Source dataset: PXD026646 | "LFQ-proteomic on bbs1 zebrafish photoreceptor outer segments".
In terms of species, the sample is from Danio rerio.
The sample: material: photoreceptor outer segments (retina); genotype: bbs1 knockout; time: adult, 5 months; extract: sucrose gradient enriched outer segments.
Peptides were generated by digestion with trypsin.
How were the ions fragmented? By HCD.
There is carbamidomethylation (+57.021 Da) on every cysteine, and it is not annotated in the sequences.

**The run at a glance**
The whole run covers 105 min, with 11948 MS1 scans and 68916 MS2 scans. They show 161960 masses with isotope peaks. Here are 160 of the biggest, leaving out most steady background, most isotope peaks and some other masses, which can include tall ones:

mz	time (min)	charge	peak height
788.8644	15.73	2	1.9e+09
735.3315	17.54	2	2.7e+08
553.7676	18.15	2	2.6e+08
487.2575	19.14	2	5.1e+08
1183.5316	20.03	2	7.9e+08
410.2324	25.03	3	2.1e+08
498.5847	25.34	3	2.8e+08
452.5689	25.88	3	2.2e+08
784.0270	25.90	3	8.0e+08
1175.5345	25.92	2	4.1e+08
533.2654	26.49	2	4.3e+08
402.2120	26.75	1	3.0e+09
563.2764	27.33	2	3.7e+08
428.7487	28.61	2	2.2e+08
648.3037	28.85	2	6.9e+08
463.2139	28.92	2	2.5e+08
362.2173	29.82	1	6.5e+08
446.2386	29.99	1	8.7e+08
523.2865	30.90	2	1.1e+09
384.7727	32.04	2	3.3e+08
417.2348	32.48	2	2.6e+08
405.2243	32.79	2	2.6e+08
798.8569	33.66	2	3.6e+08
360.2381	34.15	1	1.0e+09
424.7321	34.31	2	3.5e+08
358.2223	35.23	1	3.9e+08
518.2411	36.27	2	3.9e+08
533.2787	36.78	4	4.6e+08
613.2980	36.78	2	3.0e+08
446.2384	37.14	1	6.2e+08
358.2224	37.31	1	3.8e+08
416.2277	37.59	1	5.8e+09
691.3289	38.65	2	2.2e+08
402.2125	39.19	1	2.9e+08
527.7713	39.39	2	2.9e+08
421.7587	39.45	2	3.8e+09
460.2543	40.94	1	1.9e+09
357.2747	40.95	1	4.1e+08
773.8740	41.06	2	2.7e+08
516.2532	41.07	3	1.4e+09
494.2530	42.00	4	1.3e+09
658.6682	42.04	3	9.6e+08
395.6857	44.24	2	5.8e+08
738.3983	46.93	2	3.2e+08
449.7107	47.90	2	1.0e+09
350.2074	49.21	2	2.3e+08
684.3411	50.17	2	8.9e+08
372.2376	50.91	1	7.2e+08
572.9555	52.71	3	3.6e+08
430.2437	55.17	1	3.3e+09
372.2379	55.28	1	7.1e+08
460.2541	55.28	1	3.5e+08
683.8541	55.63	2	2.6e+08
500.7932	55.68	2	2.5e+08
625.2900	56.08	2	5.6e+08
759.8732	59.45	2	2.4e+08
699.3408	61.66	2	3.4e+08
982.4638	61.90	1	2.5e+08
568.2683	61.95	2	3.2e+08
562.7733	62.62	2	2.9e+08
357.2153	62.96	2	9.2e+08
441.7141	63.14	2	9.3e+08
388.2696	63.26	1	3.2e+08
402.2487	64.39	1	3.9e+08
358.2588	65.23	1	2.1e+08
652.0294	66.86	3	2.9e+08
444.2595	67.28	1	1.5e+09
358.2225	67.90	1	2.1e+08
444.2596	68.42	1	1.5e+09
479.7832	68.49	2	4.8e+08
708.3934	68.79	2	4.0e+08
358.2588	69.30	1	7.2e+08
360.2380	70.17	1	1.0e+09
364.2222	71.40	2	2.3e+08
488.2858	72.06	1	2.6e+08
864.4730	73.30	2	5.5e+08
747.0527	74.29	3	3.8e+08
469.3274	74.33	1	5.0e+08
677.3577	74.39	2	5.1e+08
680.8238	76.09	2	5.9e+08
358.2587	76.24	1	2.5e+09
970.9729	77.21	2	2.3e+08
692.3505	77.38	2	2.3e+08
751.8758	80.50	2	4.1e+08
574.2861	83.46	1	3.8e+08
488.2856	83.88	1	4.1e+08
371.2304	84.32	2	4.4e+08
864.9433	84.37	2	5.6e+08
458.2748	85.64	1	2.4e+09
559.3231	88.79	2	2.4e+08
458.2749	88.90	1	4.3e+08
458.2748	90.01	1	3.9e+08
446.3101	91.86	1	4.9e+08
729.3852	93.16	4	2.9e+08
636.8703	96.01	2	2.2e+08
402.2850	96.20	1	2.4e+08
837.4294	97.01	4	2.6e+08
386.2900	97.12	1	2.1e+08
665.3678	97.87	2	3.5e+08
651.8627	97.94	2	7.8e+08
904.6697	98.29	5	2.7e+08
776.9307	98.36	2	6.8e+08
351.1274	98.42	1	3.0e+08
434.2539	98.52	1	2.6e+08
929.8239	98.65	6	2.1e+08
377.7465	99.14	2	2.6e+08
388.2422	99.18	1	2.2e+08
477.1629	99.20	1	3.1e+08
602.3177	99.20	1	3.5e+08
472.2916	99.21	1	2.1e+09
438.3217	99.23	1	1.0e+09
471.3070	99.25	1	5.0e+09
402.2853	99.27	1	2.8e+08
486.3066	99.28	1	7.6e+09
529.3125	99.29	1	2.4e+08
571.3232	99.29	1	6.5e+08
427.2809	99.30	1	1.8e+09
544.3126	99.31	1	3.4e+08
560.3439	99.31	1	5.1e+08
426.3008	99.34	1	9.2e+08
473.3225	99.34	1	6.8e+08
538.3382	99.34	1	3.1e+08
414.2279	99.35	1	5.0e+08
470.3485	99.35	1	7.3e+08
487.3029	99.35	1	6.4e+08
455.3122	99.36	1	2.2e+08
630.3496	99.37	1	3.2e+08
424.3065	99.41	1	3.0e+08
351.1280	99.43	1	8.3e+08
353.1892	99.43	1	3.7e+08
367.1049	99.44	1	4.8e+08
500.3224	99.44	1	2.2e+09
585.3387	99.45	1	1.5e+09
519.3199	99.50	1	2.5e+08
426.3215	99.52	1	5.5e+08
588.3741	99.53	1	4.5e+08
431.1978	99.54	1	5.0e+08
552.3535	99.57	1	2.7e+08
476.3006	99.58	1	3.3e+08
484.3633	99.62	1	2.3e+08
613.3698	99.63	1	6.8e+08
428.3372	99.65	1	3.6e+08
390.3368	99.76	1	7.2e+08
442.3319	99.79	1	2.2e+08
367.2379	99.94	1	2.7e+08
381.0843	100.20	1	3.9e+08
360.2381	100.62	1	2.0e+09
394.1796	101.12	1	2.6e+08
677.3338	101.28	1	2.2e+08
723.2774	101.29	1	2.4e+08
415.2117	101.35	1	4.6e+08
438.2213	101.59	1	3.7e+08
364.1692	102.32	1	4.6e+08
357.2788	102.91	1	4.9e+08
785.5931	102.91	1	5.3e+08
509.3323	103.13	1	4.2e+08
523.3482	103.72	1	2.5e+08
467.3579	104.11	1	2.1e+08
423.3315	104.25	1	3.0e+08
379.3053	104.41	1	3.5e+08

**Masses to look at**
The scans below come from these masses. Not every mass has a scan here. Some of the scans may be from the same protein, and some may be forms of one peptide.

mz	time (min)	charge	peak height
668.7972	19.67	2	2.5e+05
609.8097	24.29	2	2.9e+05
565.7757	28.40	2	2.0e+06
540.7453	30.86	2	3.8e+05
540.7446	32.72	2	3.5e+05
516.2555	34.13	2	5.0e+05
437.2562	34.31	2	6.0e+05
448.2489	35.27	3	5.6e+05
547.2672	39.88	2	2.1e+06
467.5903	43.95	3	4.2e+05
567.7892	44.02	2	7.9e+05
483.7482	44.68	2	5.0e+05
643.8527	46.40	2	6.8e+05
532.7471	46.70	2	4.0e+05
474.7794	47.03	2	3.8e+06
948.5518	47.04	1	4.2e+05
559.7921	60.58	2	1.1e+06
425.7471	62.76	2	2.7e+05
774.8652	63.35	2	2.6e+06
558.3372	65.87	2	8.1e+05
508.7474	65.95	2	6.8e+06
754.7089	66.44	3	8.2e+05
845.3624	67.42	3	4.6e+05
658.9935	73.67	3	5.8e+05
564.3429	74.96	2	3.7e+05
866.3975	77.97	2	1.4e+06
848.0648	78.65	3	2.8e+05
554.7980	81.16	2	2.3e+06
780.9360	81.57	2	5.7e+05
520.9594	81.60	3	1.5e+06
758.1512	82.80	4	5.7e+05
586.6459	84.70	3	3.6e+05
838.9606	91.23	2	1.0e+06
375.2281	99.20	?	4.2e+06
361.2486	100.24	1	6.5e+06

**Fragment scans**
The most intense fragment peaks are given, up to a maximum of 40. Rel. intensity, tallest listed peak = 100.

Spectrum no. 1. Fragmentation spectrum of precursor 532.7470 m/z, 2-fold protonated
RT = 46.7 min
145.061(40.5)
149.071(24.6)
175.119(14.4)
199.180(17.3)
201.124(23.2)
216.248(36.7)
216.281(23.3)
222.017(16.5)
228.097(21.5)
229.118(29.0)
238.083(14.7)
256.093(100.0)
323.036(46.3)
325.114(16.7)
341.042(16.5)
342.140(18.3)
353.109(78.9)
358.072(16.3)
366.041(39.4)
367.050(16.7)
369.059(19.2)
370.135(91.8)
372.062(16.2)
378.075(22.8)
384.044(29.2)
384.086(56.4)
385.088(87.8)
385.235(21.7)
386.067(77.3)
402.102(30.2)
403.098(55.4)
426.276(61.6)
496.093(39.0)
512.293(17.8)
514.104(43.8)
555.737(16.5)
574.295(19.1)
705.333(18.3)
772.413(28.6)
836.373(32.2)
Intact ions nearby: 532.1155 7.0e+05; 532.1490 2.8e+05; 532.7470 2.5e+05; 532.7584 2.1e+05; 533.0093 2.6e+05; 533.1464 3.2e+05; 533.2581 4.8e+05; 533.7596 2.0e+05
What each peak is:
* 175.12 = y1
* 574.30 = y5
* 705.33 = y6
* 836.37 = y7
* 229.12 = b2
* 201.12 = a2
Peptide matches: {"VEMMGLNDR": 0.90}

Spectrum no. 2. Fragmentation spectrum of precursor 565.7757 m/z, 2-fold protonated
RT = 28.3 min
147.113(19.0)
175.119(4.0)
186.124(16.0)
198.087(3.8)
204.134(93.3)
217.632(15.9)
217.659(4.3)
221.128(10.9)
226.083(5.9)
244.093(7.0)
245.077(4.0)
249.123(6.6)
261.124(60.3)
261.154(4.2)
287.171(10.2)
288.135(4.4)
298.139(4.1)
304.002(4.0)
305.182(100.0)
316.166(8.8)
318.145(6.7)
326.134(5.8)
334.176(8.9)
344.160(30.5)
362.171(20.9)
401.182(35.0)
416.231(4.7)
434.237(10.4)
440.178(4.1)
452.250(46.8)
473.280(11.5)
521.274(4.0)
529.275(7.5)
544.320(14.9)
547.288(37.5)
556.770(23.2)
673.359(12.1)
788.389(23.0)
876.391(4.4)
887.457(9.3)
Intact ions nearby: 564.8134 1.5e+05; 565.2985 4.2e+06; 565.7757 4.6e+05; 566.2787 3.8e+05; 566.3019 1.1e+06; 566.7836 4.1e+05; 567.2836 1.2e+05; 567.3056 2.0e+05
What each peak is:
* 175.12 = y1
* 473.28 = y4
* 544.32 = y5
* 673.36 = y6
* 788.39 = y7
* 887.46 = y8
* 244.09 = b2
* 226.08 = b2-H2O
* 326.13 = b3-NH3
* 440.18 = b4-H2O
* 556.77 = parent-H2O(2+)
Peptide matches: {"QDVDEAALNR": 0.99}

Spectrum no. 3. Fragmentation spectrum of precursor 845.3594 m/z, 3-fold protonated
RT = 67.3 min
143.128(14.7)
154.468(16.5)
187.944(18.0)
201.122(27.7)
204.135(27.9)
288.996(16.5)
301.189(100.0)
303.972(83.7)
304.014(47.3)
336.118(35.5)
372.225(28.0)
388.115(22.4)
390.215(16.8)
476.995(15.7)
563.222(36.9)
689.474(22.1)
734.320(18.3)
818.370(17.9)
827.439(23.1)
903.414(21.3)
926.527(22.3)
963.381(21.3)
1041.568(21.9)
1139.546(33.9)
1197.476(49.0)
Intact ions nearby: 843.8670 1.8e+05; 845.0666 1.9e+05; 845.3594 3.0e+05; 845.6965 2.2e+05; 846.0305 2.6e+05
What each peak is:
* 204.14 = y2
* 390.22 = y3
* 734.32 = y6
* 963.38 = y8
* 1197.48 = y10
* 201.12 = b2
* 563.22 = b11(2+)
Peptide matches: {"LSADDGGHDEQLVSFDNNDDWGK": 0.90}

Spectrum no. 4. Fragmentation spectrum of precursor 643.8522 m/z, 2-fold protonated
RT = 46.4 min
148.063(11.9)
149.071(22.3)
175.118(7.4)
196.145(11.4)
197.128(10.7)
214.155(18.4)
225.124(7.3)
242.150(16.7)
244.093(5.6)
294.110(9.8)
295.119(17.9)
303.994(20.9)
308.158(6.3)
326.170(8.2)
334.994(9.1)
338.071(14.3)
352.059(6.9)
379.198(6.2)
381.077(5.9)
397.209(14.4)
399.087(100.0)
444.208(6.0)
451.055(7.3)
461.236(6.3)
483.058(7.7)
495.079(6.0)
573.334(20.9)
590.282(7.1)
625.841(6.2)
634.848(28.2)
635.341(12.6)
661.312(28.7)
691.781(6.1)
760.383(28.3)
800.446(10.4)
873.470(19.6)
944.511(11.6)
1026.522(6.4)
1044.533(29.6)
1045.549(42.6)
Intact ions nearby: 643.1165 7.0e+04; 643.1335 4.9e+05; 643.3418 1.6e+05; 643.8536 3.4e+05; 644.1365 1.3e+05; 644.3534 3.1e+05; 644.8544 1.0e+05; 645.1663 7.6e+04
What each peak is:
* 461.24 = y4
* 590.28 = y5
* 661.31 = y6
* 760.38 = y7
* 873.47 = y8
* 944.51 = y9
* 1045.55 = y10
* 242.15 = b2
* 444.21 = y4-NH3
* 225.12 = b2-NH3
* 326.17 = b3-NH3
* 397.21 = b4-NH3
* 214.16 = a2
* 634.85 = parent-H2O(2+)
* 635.34 = parent-NH3(2+)
Peptide matches: {"QLTALVAEQGEK": 0.99}

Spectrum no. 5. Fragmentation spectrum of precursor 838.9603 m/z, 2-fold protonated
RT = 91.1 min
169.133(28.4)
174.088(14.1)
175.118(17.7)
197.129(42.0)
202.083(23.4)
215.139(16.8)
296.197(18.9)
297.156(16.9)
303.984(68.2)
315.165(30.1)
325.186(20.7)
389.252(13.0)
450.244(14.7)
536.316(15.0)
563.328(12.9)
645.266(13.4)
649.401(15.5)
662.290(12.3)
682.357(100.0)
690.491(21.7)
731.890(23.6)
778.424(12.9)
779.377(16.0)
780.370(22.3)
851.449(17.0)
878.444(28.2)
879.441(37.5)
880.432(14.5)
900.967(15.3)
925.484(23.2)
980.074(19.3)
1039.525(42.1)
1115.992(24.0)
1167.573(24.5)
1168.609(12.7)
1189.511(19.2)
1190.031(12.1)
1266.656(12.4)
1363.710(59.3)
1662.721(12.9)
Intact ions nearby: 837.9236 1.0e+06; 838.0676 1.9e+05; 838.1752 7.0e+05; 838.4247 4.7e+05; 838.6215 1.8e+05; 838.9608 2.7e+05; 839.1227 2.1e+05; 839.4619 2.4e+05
What each peak is:
* 175.12 = y1
* 450.24 = y3
* 563.33 = y4
* 778.42 = y6
* 925.48 = y7
* 1039.53 = y8
* 1266.66 = y10
* 1363.71 = y11
* 682.36 = y11(2+)
* 731.89 = y12(2+)
* 215.14 = b2
* 197.13 = b2-H2O
* 296.20 = b3-H2O
* 325.19 = int(PVQ)
Peptide matches: {"ITVPVQNFTNLQFR": 0.99}
Likely also present: NSLVFDCHFPEDEVGHGDGEEESDIFTIR [z=4] - b2 202.08, b3 315.17, y3 389.25, y4 536.32, y5 649.40

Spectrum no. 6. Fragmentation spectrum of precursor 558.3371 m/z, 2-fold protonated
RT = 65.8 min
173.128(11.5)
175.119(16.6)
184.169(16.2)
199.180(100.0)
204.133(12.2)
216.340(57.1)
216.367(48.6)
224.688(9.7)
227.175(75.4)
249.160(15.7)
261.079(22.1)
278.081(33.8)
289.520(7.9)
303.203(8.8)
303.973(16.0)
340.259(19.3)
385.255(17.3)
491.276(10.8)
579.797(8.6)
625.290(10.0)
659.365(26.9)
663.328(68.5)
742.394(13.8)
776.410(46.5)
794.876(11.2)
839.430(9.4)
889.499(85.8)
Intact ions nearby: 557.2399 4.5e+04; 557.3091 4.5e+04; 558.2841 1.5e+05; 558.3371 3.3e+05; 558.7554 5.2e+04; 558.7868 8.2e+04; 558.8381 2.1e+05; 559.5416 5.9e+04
What each peak is:
* 204.13 = y2
* 303.20 = y3
* 491.28 = y5
* 663.33 = y7
* 776.41 = y8
* 889.50 = y9
* 227.18 = b2
* 340.26 = b3
* 199.18 = a2
Peptide matches: {"IILLGDSTVGK": 0.99}

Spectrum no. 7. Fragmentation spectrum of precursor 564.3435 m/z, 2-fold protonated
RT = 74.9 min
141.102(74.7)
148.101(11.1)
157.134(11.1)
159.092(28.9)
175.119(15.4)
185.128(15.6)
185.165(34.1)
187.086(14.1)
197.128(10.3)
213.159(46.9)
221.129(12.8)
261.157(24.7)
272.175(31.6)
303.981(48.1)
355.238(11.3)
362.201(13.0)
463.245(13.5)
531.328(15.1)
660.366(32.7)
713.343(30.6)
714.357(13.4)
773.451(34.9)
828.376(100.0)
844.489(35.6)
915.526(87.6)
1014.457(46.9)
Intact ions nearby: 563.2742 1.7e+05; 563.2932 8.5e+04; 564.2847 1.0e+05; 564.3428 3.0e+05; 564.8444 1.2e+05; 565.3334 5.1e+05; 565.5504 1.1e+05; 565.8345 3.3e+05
What each peak is:
* 175.12 = y1
* 531.33 = y5
* 660.37 = y6
* 773.45 = y7
* 844.49 = y8
* 915.53 = y9
* 213.16 = b2
* 355.24 = b4
* 185.17 = a2
Peptide matches: {"VLAALELSGVR": 0.99}

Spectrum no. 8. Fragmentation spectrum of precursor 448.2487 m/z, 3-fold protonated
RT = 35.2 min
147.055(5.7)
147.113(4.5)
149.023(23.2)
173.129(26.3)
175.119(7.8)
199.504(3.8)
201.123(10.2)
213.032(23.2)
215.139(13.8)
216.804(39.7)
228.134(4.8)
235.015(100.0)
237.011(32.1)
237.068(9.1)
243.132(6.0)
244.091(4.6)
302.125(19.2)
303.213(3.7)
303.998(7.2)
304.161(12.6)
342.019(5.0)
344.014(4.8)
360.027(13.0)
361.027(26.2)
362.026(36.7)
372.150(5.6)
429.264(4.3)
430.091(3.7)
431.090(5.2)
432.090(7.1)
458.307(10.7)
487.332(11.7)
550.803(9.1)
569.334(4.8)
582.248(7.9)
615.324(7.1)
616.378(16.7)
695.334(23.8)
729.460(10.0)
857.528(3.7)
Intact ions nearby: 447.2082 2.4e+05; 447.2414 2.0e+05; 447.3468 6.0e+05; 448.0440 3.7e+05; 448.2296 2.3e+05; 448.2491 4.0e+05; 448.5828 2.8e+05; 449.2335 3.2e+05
What each peak is:
* 147.11 = y1
* 303.21 = y2
* 487.33 = y4
* 616.38 = y5
* 729.46 = y6
* 857.53 = y7
* 429.26 = y7(2+)
* 550.80 = y9(2+)
* 615.32 = y10(2+)
* 243.13 = b2
* 215.14 = a2
Peptide matches: {"LENEQIEALRK": 0.99}

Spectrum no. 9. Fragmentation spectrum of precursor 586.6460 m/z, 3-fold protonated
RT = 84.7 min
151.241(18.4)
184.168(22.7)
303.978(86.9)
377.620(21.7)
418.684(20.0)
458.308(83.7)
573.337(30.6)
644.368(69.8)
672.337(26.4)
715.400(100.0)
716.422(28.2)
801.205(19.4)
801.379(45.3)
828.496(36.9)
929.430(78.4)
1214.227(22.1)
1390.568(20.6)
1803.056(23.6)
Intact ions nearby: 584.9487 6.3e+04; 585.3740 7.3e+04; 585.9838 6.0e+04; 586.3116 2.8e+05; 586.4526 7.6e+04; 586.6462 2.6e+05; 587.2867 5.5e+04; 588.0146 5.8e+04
What each peak is:
* 458.31 = y4
* 573.34 = y5
* 644.37 = y6
* 715.40 = y7
* 828.50 = y8
* 672.34 = b6
* 801.38 = b7
* 929.43 = b8
Peptide matches: {"VTRDEAEQLAADLGIR picked at isotope +1": 0.90}

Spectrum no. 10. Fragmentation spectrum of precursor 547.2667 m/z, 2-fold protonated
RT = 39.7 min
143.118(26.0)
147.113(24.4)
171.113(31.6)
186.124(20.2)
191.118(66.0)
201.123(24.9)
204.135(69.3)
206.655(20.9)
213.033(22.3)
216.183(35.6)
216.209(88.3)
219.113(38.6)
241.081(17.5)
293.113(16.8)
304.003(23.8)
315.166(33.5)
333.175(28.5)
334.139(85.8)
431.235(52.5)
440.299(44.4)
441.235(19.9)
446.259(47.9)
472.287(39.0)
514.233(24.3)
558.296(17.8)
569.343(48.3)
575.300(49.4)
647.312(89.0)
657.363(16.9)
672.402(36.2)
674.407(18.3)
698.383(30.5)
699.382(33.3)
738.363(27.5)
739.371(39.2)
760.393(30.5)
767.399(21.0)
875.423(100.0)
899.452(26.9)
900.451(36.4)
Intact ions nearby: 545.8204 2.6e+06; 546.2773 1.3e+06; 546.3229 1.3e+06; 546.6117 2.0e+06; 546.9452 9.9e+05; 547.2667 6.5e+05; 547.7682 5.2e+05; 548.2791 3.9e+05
What each peak is:
* 431.24 = y4
* 647.31 = y6
* 760.39 = y7
* 875.42 = y8
* 219.11 = b2
* 334.14 = b3
* 191.12 = a2
Peptide matches: {"FADLTDAANR": 0.90}

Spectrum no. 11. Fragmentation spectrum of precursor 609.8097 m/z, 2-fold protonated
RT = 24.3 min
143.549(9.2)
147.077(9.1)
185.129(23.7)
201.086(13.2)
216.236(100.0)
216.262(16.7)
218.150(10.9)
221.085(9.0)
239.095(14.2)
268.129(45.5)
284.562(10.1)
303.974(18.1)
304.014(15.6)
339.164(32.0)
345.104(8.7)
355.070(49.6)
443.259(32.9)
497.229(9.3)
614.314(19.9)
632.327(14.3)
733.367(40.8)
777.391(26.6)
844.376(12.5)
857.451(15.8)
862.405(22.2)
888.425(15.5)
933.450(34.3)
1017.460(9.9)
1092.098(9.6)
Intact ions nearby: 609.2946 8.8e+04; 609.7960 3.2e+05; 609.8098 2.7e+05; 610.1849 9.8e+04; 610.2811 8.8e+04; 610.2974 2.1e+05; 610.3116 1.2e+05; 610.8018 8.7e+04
What each peak is:
* 218.15 = y2
* 443.26 = y4
* 777.39 = y7
* 185.13 = b2
* 888.43 = y8-NH3
* 1017.46 = y9-NH3
Peptide matches: {"LAEQYGNPQAK": 0.99}

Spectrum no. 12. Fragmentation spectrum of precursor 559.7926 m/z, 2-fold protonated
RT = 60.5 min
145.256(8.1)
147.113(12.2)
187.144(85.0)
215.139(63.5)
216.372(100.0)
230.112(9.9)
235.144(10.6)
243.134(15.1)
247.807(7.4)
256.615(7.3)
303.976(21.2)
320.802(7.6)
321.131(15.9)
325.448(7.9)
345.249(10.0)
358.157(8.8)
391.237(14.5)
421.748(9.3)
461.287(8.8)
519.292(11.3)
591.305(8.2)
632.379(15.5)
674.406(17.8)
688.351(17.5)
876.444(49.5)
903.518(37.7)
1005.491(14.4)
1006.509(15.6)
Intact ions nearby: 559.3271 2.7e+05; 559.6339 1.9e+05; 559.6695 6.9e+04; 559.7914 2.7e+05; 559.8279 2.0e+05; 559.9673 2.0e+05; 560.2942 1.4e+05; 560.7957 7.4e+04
What each peak is:
* 147.11 = y1
* 391.24 = y3
* 519.29 = y4
* 632.38 = y5
* 876.44 = y7
* 1005.49 = y8
* 243.13 = b2
* 358.16 = b3
* 215.14 = a2
Peptide matches: {"LEDEIQMLK": 0.99}

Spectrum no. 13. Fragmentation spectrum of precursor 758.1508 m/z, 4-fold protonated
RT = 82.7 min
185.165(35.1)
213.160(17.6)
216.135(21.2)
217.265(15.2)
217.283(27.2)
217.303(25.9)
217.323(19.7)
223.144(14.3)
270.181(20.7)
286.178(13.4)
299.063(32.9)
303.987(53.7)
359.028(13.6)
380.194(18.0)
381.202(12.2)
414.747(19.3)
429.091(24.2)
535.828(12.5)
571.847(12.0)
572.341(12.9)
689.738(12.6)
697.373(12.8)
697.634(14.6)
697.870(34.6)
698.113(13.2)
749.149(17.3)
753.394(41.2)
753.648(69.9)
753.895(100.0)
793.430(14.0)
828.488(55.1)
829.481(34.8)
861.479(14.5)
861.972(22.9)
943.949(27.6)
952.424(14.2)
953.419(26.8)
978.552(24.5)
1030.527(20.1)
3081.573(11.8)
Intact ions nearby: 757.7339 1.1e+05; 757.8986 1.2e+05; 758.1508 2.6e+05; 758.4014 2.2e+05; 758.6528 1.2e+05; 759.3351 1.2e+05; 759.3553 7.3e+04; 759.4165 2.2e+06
What each peak is:
* 828.49 = y8
* 414.75 = y8(2+)
* 571.85 = y11(2+)
* 861.48 = y16(2+)
* 697.37 = y25(4+)
* 380.19 = b3
* 943.95 = b16(2+)
* 753.39 = parent-H2O(4+)
* 753.65 = parent-NH3(4+)
* 286.18 = int(LTA)
* 753.90 = parent-NH3(4+) M+1
Peptide matches: {"ELHEQLMAQQVHVDLDVSKPDLTAALK picked at isotope +1": 0.60}

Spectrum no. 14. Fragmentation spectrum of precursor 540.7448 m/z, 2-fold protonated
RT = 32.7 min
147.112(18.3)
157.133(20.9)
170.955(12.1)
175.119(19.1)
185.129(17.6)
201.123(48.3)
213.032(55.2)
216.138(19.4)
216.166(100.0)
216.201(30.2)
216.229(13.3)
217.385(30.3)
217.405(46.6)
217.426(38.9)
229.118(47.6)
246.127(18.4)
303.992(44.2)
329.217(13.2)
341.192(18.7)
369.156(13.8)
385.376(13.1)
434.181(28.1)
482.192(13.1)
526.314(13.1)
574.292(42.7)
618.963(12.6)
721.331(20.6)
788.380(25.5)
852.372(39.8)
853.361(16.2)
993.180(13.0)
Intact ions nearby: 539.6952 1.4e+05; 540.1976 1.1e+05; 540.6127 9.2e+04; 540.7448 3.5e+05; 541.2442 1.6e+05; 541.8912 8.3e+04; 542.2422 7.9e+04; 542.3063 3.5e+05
Compared with scan 1, this peptide measures about 16.00 Da heavier. The peaks in common include that scan's b2, y1 and y5. Shifted by that mass: scan 1's y6 to 721.33, y7 to 852.37.
What each peak is:
* 175.12 = y1
* 574.29 = y5
* 721.33 = y6
* 852.37 = y7
* 229.12 = b2
* 201.12 = a2
Peptide matches: {"VEMM(ox)GLNDR": 0.98}

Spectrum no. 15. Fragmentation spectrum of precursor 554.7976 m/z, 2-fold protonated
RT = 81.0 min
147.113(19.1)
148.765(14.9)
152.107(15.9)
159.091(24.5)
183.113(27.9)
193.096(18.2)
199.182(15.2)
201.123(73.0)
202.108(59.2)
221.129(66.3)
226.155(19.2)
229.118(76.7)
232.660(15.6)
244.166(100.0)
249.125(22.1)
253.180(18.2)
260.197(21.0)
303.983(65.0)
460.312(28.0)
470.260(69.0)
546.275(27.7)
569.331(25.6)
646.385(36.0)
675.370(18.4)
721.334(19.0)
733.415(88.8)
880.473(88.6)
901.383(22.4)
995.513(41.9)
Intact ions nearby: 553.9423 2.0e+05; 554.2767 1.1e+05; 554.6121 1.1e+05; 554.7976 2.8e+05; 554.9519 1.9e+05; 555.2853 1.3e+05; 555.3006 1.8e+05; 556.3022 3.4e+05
What each peak is:
* 147.11 = y1
* 260.20 = y2
* 460.31 = y4
* 646.39 = y6
* 733.42 = y7
* 880.47 = y8
* 995.51 = y9
* 229.12 = b2
* 201.12 = a2
* 546.28 = parent-NH3(2+)
Peptide matches: {"LDFSADSLLK": 0.99}

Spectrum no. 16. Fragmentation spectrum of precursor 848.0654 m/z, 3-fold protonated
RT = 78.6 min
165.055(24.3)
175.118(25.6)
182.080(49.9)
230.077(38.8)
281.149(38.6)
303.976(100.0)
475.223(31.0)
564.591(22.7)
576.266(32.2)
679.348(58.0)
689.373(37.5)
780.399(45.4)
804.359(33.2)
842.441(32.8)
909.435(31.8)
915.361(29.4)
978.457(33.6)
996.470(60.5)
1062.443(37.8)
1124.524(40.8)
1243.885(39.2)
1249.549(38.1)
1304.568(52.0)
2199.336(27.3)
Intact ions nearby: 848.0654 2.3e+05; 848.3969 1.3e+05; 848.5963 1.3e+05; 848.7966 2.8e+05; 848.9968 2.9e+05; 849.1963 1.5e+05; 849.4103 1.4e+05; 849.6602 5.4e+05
What each peak is:
* 175.12 = y1
* 679.35 = y6
* 780.40 = y7
* 909.44 = y8
* 996.47 = y9
* 1124.52 = y10
* 915.36 = b8
* 1062.44 = b9
* 1304.57 = b11
* 978.46 = y9-H2O
Peptide matches: {"TPQTQDDEFIEIQSETGTAFQR picked at isotope +1": 0.90}

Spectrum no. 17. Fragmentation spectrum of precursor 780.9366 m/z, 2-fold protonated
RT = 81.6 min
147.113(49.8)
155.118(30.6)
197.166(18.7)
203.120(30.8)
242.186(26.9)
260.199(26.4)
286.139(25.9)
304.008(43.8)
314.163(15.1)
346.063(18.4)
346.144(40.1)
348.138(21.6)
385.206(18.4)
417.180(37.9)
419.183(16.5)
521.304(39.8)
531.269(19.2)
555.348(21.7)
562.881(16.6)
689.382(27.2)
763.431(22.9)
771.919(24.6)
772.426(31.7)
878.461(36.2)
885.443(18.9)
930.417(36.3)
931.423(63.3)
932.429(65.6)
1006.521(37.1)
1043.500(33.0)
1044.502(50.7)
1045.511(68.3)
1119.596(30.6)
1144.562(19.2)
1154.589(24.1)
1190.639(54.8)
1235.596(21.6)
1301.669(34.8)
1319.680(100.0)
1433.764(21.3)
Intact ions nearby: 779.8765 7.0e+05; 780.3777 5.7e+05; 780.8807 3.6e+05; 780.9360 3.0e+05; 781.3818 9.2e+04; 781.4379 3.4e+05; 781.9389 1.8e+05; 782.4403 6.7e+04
What each peak is:
* 147.11 = y1
* 260.20 = y2
* 521.30 = y4
* 763.43 = y6
* 878.46 = y7
* 1006.52 = y8
* 1119.60 = y9
* 1190.64 = y10
* 1319.68 = y11
* 242.19 = b2
* 555.35 = b5
* 1154.59 = b10
* 1301.67 = b11
* 771.92 = parent-H2O(2+)
* 772.43 = parent-NH3(2+)
Peptide matches: {"KIEALQDEINFLK": 0.99}

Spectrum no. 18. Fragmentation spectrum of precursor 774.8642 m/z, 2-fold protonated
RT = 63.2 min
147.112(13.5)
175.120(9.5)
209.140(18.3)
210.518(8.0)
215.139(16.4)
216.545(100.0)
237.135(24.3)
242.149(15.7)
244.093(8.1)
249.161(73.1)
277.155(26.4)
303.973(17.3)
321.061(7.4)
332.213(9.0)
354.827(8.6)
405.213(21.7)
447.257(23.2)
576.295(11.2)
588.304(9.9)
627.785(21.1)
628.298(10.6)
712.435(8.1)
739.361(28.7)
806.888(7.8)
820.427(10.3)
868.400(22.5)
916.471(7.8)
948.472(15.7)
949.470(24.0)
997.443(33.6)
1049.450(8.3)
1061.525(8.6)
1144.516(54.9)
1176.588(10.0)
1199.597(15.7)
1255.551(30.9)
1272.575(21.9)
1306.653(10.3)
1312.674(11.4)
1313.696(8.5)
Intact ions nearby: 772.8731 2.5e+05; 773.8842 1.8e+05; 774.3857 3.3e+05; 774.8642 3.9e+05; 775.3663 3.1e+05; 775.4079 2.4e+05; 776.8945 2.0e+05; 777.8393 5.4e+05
What each peak is:
* 147.11 = y1
* 447.26 = y4
* 576.30 = y5
* 739.36 = y6
* 868.40 = y7
* 997.44 = y8
* 1144.52 = y9
* 1272.58 = y10
* 277.16 = b2
* 405.21 = b3
* 1255.55 = y10-NH3
* 627.79 = y10-H2O(2+)
* 249.16 = a2
* 242.15 = int(LQ)
Peptide matches: {"YLQFEEYESNVK": 0.99}

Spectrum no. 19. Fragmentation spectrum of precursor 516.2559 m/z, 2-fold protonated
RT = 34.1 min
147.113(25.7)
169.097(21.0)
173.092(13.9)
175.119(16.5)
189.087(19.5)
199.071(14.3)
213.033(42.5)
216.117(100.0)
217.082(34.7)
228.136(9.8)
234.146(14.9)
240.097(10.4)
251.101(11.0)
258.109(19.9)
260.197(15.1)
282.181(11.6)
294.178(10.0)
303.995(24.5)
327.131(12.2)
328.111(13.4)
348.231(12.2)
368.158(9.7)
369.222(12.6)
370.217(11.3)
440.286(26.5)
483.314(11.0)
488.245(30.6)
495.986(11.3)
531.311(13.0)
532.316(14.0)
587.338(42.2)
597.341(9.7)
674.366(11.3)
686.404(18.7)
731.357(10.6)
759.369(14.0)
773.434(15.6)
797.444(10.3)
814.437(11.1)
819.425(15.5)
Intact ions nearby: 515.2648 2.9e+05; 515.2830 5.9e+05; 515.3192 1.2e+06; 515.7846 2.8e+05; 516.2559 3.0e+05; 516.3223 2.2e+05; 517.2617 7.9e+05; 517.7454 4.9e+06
What each peak is:
* 147.11 = y1
* 440.29 = y4
* 819.43 = y7
* 328.11 = b3
Peptide matches: {"DPDYTPPVK": 0.90}

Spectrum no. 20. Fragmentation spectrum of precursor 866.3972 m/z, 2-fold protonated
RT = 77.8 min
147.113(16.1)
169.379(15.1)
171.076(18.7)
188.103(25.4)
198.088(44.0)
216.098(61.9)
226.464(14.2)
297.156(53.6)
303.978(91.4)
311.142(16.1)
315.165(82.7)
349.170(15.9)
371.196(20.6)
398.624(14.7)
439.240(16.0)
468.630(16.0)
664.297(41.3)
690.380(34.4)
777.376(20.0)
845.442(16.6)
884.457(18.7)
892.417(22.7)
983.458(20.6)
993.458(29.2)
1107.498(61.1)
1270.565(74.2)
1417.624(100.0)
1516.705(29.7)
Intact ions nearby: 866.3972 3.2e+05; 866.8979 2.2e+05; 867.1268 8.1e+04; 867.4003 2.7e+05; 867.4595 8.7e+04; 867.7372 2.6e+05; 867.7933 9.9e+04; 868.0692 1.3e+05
What each peak is:
* 147.11 = y1
* 349.17 = y3
* 664.30 = y5
* 777.38 = y6
* 892.42 = y7
* 993.46 = y8
* 1107.50 = y9
* 1270.57 = y10
* 1417.62 = y11
* 1516.71 = y12
* 216.10 = b2
* 315.17 = b3
* 198.09 = b2-H2O
* 297.16 = b3-H2O
* 188.10 = a2
* 311.14 = int(FY)
Peptide matches: {"NTVFYNTDLWEDSK": 0.99}

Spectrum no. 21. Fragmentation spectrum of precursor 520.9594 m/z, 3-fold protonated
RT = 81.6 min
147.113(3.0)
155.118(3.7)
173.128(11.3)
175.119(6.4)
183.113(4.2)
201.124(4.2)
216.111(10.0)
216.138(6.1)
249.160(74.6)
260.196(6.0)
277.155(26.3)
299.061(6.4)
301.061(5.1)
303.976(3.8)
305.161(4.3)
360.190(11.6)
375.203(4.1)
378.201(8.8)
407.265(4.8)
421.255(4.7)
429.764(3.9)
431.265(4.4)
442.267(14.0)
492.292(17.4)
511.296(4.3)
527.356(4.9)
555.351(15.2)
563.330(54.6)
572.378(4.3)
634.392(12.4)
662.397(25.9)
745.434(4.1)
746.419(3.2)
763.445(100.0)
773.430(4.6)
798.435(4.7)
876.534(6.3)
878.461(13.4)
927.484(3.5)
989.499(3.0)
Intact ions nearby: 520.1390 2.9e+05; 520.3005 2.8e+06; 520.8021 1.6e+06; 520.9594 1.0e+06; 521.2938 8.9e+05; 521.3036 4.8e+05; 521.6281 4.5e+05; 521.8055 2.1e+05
Same neutral mass as scan 17, in a different charge state and at about the same time. Shared peaks include that scan's b5, y1, y2, y6 and y7.
What each peak is:
* 147.11 = y1
* 260.20 = y2
* 407.27 = y3
* 634.39 = y5
* 763.45 = y6
* 878.46 = y7
* 442.27 = b4
* 555.35 = b5
* 798.44 = b7
* 927.48 = b8
* 745.43 = y6-H2O
* 989.50 = y8-NH3
* 527.36 = a5
* 375.20 = int(INF)
Peptide matches: {"KIEALQDEINFLK": 0.99}

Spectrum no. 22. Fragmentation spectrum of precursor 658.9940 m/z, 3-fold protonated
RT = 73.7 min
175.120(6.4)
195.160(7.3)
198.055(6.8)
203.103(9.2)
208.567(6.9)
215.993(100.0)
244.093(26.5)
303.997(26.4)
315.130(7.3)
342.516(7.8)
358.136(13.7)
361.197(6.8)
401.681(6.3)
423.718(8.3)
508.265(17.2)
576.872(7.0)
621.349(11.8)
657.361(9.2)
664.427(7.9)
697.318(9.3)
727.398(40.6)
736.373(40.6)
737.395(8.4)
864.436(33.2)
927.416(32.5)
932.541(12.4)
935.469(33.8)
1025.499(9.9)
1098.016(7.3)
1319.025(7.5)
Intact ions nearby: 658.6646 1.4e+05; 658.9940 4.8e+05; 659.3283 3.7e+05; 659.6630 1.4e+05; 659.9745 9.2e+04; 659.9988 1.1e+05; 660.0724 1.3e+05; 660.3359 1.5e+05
What each peak is:
* 175.12 = y1
* 361.20 = y2
* 508.27 = y3
* 621.35 = y4
* 736.37 = y5
* 864.44 = y6
* 935.47 = y7
* 203.10 = b2
* 697.32 = b6
* 927.42 = b8
* 423.72 = y6-H2O(2+)
* 315.13 = int(AQD)
Peptide matches: {"TTTQHQTEIAQDIFWR": 0.99}

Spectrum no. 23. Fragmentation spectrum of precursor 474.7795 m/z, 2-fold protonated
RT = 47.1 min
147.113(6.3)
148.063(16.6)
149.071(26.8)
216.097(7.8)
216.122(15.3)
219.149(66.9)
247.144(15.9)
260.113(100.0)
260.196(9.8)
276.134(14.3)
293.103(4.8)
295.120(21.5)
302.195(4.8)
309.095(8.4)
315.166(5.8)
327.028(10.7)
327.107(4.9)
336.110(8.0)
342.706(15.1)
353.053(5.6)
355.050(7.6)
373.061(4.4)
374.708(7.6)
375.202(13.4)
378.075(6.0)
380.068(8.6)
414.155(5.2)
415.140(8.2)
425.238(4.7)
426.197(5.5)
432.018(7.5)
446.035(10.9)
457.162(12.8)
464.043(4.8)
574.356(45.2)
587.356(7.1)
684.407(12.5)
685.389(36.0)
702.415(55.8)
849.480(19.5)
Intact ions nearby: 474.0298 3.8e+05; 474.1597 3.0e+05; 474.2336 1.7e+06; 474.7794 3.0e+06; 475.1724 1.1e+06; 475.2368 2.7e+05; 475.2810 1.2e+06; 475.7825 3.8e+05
What each peak is:
* 147.11 = y1
* 260.20 = y2
* 574.36 = y5
* 702.42 = y6
* 849.48 = y7
* 247.14 = b2
* 375.20 = b3
* 684.41 = y6-H2O
* 685.39 = y6-NH3
* 342.71 = y6-H2O(2+)
* 219.15 = a2
* 216.10 = int(SQ)
* 276.13 = int(FQ)
* 315.17 = int(QVS)
Peptide matches: {"VFQVSQIK": 0.99}

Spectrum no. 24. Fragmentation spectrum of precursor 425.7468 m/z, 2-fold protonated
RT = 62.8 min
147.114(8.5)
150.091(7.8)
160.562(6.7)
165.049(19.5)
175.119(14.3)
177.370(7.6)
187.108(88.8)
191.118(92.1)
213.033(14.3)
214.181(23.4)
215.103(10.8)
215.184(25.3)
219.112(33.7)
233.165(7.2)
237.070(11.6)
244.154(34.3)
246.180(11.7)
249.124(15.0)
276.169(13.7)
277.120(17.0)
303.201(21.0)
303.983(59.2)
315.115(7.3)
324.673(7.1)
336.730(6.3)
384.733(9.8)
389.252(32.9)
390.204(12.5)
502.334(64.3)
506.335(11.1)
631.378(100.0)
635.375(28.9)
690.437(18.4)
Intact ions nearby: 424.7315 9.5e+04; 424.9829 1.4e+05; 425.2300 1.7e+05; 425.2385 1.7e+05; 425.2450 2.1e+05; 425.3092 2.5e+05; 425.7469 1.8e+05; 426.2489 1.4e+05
What each peak is:
* 175.12 = y1
* 276.17 = y2
* 389.25 = y3
* 502.33 = y4
* 631.38 = y5
* 219.11 = b2
* 191.12 = a2
* 249.12 = int(FE-CO)
* 277.12 = int(FE)
* 390.20 = int(FEL)
Peptide matches: {"AFELLTR picked at isotope +1": 0.99}

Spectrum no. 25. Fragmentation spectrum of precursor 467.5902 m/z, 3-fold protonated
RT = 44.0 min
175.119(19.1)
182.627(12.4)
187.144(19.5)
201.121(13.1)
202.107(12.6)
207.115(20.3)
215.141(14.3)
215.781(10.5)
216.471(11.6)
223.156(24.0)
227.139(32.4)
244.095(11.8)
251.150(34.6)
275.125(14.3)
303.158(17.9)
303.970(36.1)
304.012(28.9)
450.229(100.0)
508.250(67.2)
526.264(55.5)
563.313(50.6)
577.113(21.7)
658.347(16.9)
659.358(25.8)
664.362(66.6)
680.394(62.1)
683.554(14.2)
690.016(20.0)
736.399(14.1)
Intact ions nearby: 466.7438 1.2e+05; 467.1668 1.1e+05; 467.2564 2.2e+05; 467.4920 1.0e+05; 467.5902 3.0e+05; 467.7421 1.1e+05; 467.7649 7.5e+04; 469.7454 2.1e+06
What each peak is:
* 175.12 = y1
* 450.23 = y4
* 563.31 = y5
* 664.36 = y6
* 251.15 = b2
* 526.26 = b5
* 736.40 = b7
* 508.25 = b5-H2O
* 303.16 = b6-H2O(2+)
* 223.16 = a2
* 187.14 = int(LT-CO)
* 201.12 = int(LS)
* 215.14 = int(LT)
Peptide matches: {"HLTSSPLTLSTSR picked at isotope +1": 0.99}

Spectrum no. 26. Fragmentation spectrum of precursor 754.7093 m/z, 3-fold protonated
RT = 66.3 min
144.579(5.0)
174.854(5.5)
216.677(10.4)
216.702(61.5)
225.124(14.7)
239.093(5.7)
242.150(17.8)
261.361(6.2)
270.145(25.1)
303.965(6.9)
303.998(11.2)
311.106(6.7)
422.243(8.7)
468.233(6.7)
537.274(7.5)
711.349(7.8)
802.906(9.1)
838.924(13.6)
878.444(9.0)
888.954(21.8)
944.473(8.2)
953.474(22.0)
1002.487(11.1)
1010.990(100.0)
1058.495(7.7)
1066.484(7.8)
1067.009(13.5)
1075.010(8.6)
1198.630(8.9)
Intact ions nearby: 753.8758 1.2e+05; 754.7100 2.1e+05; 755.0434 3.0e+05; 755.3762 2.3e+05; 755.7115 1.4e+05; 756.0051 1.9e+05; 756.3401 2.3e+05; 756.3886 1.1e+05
What each peak is:
* 537.27 = y4
* 878.44 = y7
* 802.91 = y13(2+)
* 888.95 = y15(2+)
* 953.47 = y16(2+)
* 1010.99 = y17(2+)
* 1075.01 = y18(2+)
* 242.15 = b2
* 944.47 = y16-H2O(2+)
* 1002.49 = y17-NH3(2+)
* 1066.48 = y18-NH3(2+)
* 225.12 = b2-NH3
Peptide matches: {"LQDETALRQEAENNLNTFR": 0.90}

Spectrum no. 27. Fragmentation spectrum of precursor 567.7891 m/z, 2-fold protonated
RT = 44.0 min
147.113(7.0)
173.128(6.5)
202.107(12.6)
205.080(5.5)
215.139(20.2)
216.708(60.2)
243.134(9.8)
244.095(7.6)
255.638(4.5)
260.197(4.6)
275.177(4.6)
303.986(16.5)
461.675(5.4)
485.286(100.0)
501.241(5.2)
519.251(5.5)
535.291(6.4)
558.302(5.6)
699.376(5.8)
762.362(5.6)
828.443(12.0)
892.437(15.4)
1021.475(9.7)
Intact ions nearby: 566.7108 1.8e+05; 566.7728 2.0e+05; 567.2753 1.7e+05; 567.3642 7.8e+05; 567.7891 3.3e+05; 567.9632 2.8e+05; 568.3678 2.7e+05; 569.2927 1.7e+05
Relative to scan 12, the neutral mass is about 15.99 Da heavier. Shared peaks include that scan's b2 and y1. Moved by the same mass: that scan's y4 to 535.29, y7 to 892.44.
What each peak is:
* 147.11 = y1
* 260.20 = y2
* 535.29 = y4
* 892.44 = y7
* 243.13 = b2
* 828.44 = y7-CH4SO
* 215.14 = a2
Peptide matches: {"LEDEIQM(ox)LK": 0.99}

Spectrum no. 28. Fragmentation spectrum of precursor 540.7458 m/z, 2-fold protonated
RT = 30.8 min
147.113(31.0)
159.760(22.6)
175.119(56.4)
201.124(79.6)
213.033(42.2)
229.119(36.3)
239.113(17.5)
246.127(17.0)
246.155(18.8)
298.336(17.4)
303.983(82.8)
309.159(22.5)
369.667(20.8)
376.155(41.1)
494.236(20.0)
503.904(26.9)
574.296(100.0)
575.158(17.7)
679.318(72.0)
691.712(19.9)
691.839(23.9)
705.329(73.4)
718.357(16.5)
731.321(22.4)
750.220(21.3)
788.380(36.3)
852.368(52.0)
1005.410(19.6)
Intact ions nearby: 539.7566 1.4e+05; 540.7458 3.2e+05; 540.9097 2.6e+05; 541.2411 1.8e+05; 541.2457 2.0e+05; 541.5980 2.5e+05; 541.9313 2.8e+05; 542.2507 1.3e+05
The same precursor as scan 14, but 2 min earlier. A modification may sit on another residue here, which would move the fragments between the two sites. Shared peaks include that scan's b2, y1, y5 and y7.
What each peak is:
* 175.12 = y1
* 574.30 = y5
* 705.33 = y6
* 852.37 = y7
* 229.12 = b2
* 376.16 = b3
* 201.12 = a2
Peptide matches: {"VEM(ox)MGLNDR": 0.95}

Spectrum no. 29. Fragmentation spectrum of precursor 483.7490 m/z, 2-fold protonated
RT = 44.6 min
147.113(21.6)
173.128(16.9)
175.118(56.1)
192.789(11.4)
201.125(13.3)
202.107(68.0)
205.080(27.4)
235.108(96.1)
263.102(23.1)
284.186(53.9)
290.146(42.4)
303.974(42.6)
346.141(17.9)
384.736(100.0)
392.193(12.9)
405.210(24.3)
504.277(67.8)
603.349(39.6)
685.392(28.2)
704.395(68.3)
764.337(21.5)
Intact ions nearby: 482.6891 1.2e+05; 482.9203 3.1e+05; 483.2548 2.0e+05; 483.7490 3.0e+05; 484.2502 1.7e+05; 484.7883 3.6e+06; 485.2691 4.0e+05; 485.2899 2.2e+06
What each peak is:
* 175.12 = y1
* 405.21 = y3
* 504.28 = y4
* 603.35 = y5
* 704.40 = y6
* 263.10 = b2
* 346.14 = b3-H2O
* 235.11 = a2
* 173.13 = int(TV-CO)
* 201.13 = int(TV)
Peptide matches: {"DFTVVTER": 0.99}

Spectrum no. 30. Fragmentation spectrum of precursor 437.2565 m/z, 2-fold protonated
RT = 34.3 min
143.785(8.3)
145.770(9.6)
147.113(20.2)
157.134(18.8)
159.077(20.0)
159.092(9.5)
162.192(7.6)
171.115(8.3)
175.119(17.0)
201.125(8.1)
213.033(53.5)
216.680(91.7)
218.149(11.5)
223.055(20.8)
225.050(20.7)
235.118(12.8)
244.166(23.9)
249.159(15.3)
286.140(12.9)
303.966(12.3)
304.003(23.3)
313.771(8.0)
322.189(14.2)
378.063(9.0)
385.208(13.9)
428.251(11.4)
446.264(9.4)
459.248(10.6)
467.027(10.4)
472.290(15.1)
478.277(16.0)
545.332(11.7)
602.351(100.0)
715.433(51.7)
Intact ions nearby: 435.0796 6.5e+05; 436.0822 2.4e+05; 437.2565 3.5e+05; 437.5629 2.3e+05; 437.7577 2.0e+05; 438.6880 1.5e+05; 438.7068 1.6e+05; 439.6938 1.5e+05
What each peak is:
* 147.11 = y1
* 218.15 = y2
* 446.26 = y4
* 545.33 = y5
* 602.35 = y6
* 715.43 = y7
* 159.08 = b2
* 428.25 = b5
* 201.13 = y2-NH3
* 244.17 = a3
* 286.14 = int(GVE)
* 385.21 = int(GVEV)
Peptide matches: {"SAIGVEVAK": 0.95}

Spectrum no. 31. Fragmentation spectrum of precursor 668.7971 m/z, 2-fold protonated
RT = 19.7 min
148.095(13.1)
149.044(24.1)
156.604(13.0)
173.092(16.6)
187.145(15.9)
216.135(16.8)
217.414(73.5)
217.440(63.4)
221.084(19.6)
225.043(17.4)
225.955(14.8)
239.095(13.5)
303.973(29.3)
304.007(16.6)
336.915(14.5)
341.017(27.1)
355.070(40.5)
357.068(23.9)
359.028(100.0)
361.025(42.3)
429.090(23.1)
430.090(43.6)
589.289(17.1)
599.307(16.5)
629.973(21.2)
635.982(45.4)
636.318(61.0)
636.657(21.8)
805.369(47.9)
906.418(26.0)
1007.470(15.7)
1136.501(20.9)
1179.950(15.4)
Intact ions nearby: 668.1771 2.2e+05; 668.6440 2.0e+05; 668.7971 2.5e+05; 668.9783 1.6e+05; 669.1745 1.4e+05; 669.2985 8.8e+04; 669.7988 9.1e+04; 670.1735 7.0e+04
What each peak is:
* 589.29 = y5
* 805.37 = y7
* 906.42 = y8
* 1007.47 = y9
* 1136.50 = y10
* 173.09 = a2
Peptide matches: {"EAETTSEEEVGR": 0.90}

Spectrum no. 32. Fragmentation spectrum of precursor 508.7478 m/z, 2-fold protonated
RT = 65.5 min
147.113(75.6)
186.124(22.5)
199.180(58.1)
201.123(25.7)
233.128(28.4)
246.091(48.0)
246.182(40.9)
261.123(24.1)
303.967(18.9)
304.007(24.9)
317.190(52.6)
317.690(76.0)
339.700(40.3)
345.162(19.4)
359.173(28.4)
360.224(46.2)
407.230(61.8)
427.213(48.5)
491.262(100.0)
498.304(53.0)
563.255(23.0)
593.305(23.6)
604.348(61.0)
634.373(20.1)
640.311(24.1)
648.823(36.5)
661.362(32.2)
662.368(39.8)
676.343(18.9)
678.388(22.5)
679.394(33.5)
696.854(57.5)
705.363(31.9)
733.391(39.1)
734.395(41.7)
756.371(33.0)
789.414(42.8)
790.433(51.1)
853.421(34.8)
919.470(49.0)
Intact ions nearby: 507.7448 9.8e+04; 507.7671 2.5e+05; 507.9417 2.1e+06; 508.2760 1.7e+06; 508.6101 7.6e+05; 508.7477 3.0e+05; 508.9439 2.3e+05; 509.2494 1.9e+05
What each peak is: none made
Peptide matches: unidentified

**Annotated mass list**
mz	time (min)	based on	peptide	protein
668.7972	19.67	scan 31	EAETTSEEEVGR	btbd8
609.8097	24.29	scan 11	LAEQYGNPQAK	btbd8
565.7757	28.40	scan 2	QDVDEAALNR	gfap
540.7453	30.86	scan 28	VEM(ox)MGLNDR	gfap
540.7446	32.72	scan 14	VEMM(ox)GLNDR	gfap
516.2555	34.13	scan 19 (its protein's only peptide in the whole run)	DPDYTPPVK	ctcf (rests on one peptide)
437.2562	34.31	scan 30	SAIGVEVAK	mars1
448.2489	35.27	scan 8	LENEQIEALRK	mars1
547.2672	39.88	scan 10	FADLTDAANR	gfap
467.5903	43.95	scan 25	HLTSSPLTLSTSR picked at isotope +1	gfap
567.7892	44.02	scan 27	LEDEIQM(ox)LK	gfap
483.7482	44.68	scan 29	DFTVVTER	mars1
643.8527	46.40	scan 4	QLTALVAEQGEK	mars1
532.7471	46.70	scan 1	VEMMGLNDR	gfap
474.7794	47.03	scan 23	VFQVSQIK	sv2ba
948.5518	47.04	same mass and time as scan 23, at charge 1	VFQVSQIK	sv2ba
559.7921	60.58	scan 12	LEDEIQMLK	gfap
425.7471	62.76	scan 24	AFELLTR picked at isotope +1	rab42a
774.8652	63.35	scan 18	YLQFEEYESNVK	sv2ba
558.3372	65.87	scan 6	IILLGDSTVGK	rab42a
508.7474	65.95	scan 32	unlabelled	-
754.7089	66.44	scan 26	LQDETALRQEAENNLNTFR	gfap
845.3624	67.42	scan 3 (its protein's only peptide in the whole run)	LSADDGGHDEQLVSFDNNDDWGK	stx12 (rests on one peptide)
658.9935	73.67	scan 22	TTTQHQTEIAQDIFWR	mars1
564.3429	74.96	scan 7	VLAALELSGVR	mars1
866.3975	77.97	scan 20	NTVFYNTDLWEDSK	sv2ba
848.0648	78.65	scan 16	TPQTQDDEFIEIQSETGTAFQR picked at isotope +1	sv2ba
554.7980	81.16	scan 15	LDFSADSLLK	gfap
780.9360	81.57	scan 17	KIEALQDEINFLK	gfap
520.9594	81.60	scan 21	KIEALQDEINFLK	gfap
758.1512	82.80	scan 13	ELHEQLMAQQVHVDLDVSKPDLTAALK picked at isotope +1 (uncertain)	gfap, if the peptide is right
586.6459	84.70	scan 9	VTRDEAEQLAADLGIR picked at isotope +1	rab42a
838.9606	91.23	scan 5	ITVPVQNFTNLQFR	gfap
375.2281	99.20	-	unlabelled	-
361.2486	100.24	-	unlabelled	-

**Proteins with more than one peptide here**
- Scans 1, 2, 5, 10, 12, 14, 15, 17, 21, 25, 26, 27 and 28: 9 peptides of Glial fibrillary acidic protein (gfap, Q58EE9). These scans cover residues 42-54, 62-71, 83-91, 167-195, 201-213, 273-282, 343-351 and 389-402 of its 444 residues. Scan 13 may belong here too.
- Scans 4, 7, 8, 22, 29 and 30: 6 peptides of Methionine--tRNA ligase, cytoplasmic (mars1, A0AB32TPL0). These scans cover residues 44-54, 273-280, 384-399, 835-845, 885-896 and 908-916 of its 942 residues.
- Scans 6, 9 and 24: 3 peptides of RAB42, member RAS oncogene family a (rab42a, Q6P977). These scans cover residues 11-21, 133-148 and 163-169 of its 213 residues.
- Scans 11 and 31: 2 peptides of BTB/POZ domain-containing protein 8 isoform X1 (btbd8, A0ACD6B7I8). These scans cover residues 1126-1137 and 1361-1371 of its 1573 residues.
- Scans 16, 18, 20 and 23: 4 peptides of Synaptic vesicle glycoprotein 2Ba (sv2ba, A2RV23). These scans cover residues 338-367, 422-433 and 501-514 of its 689 residues.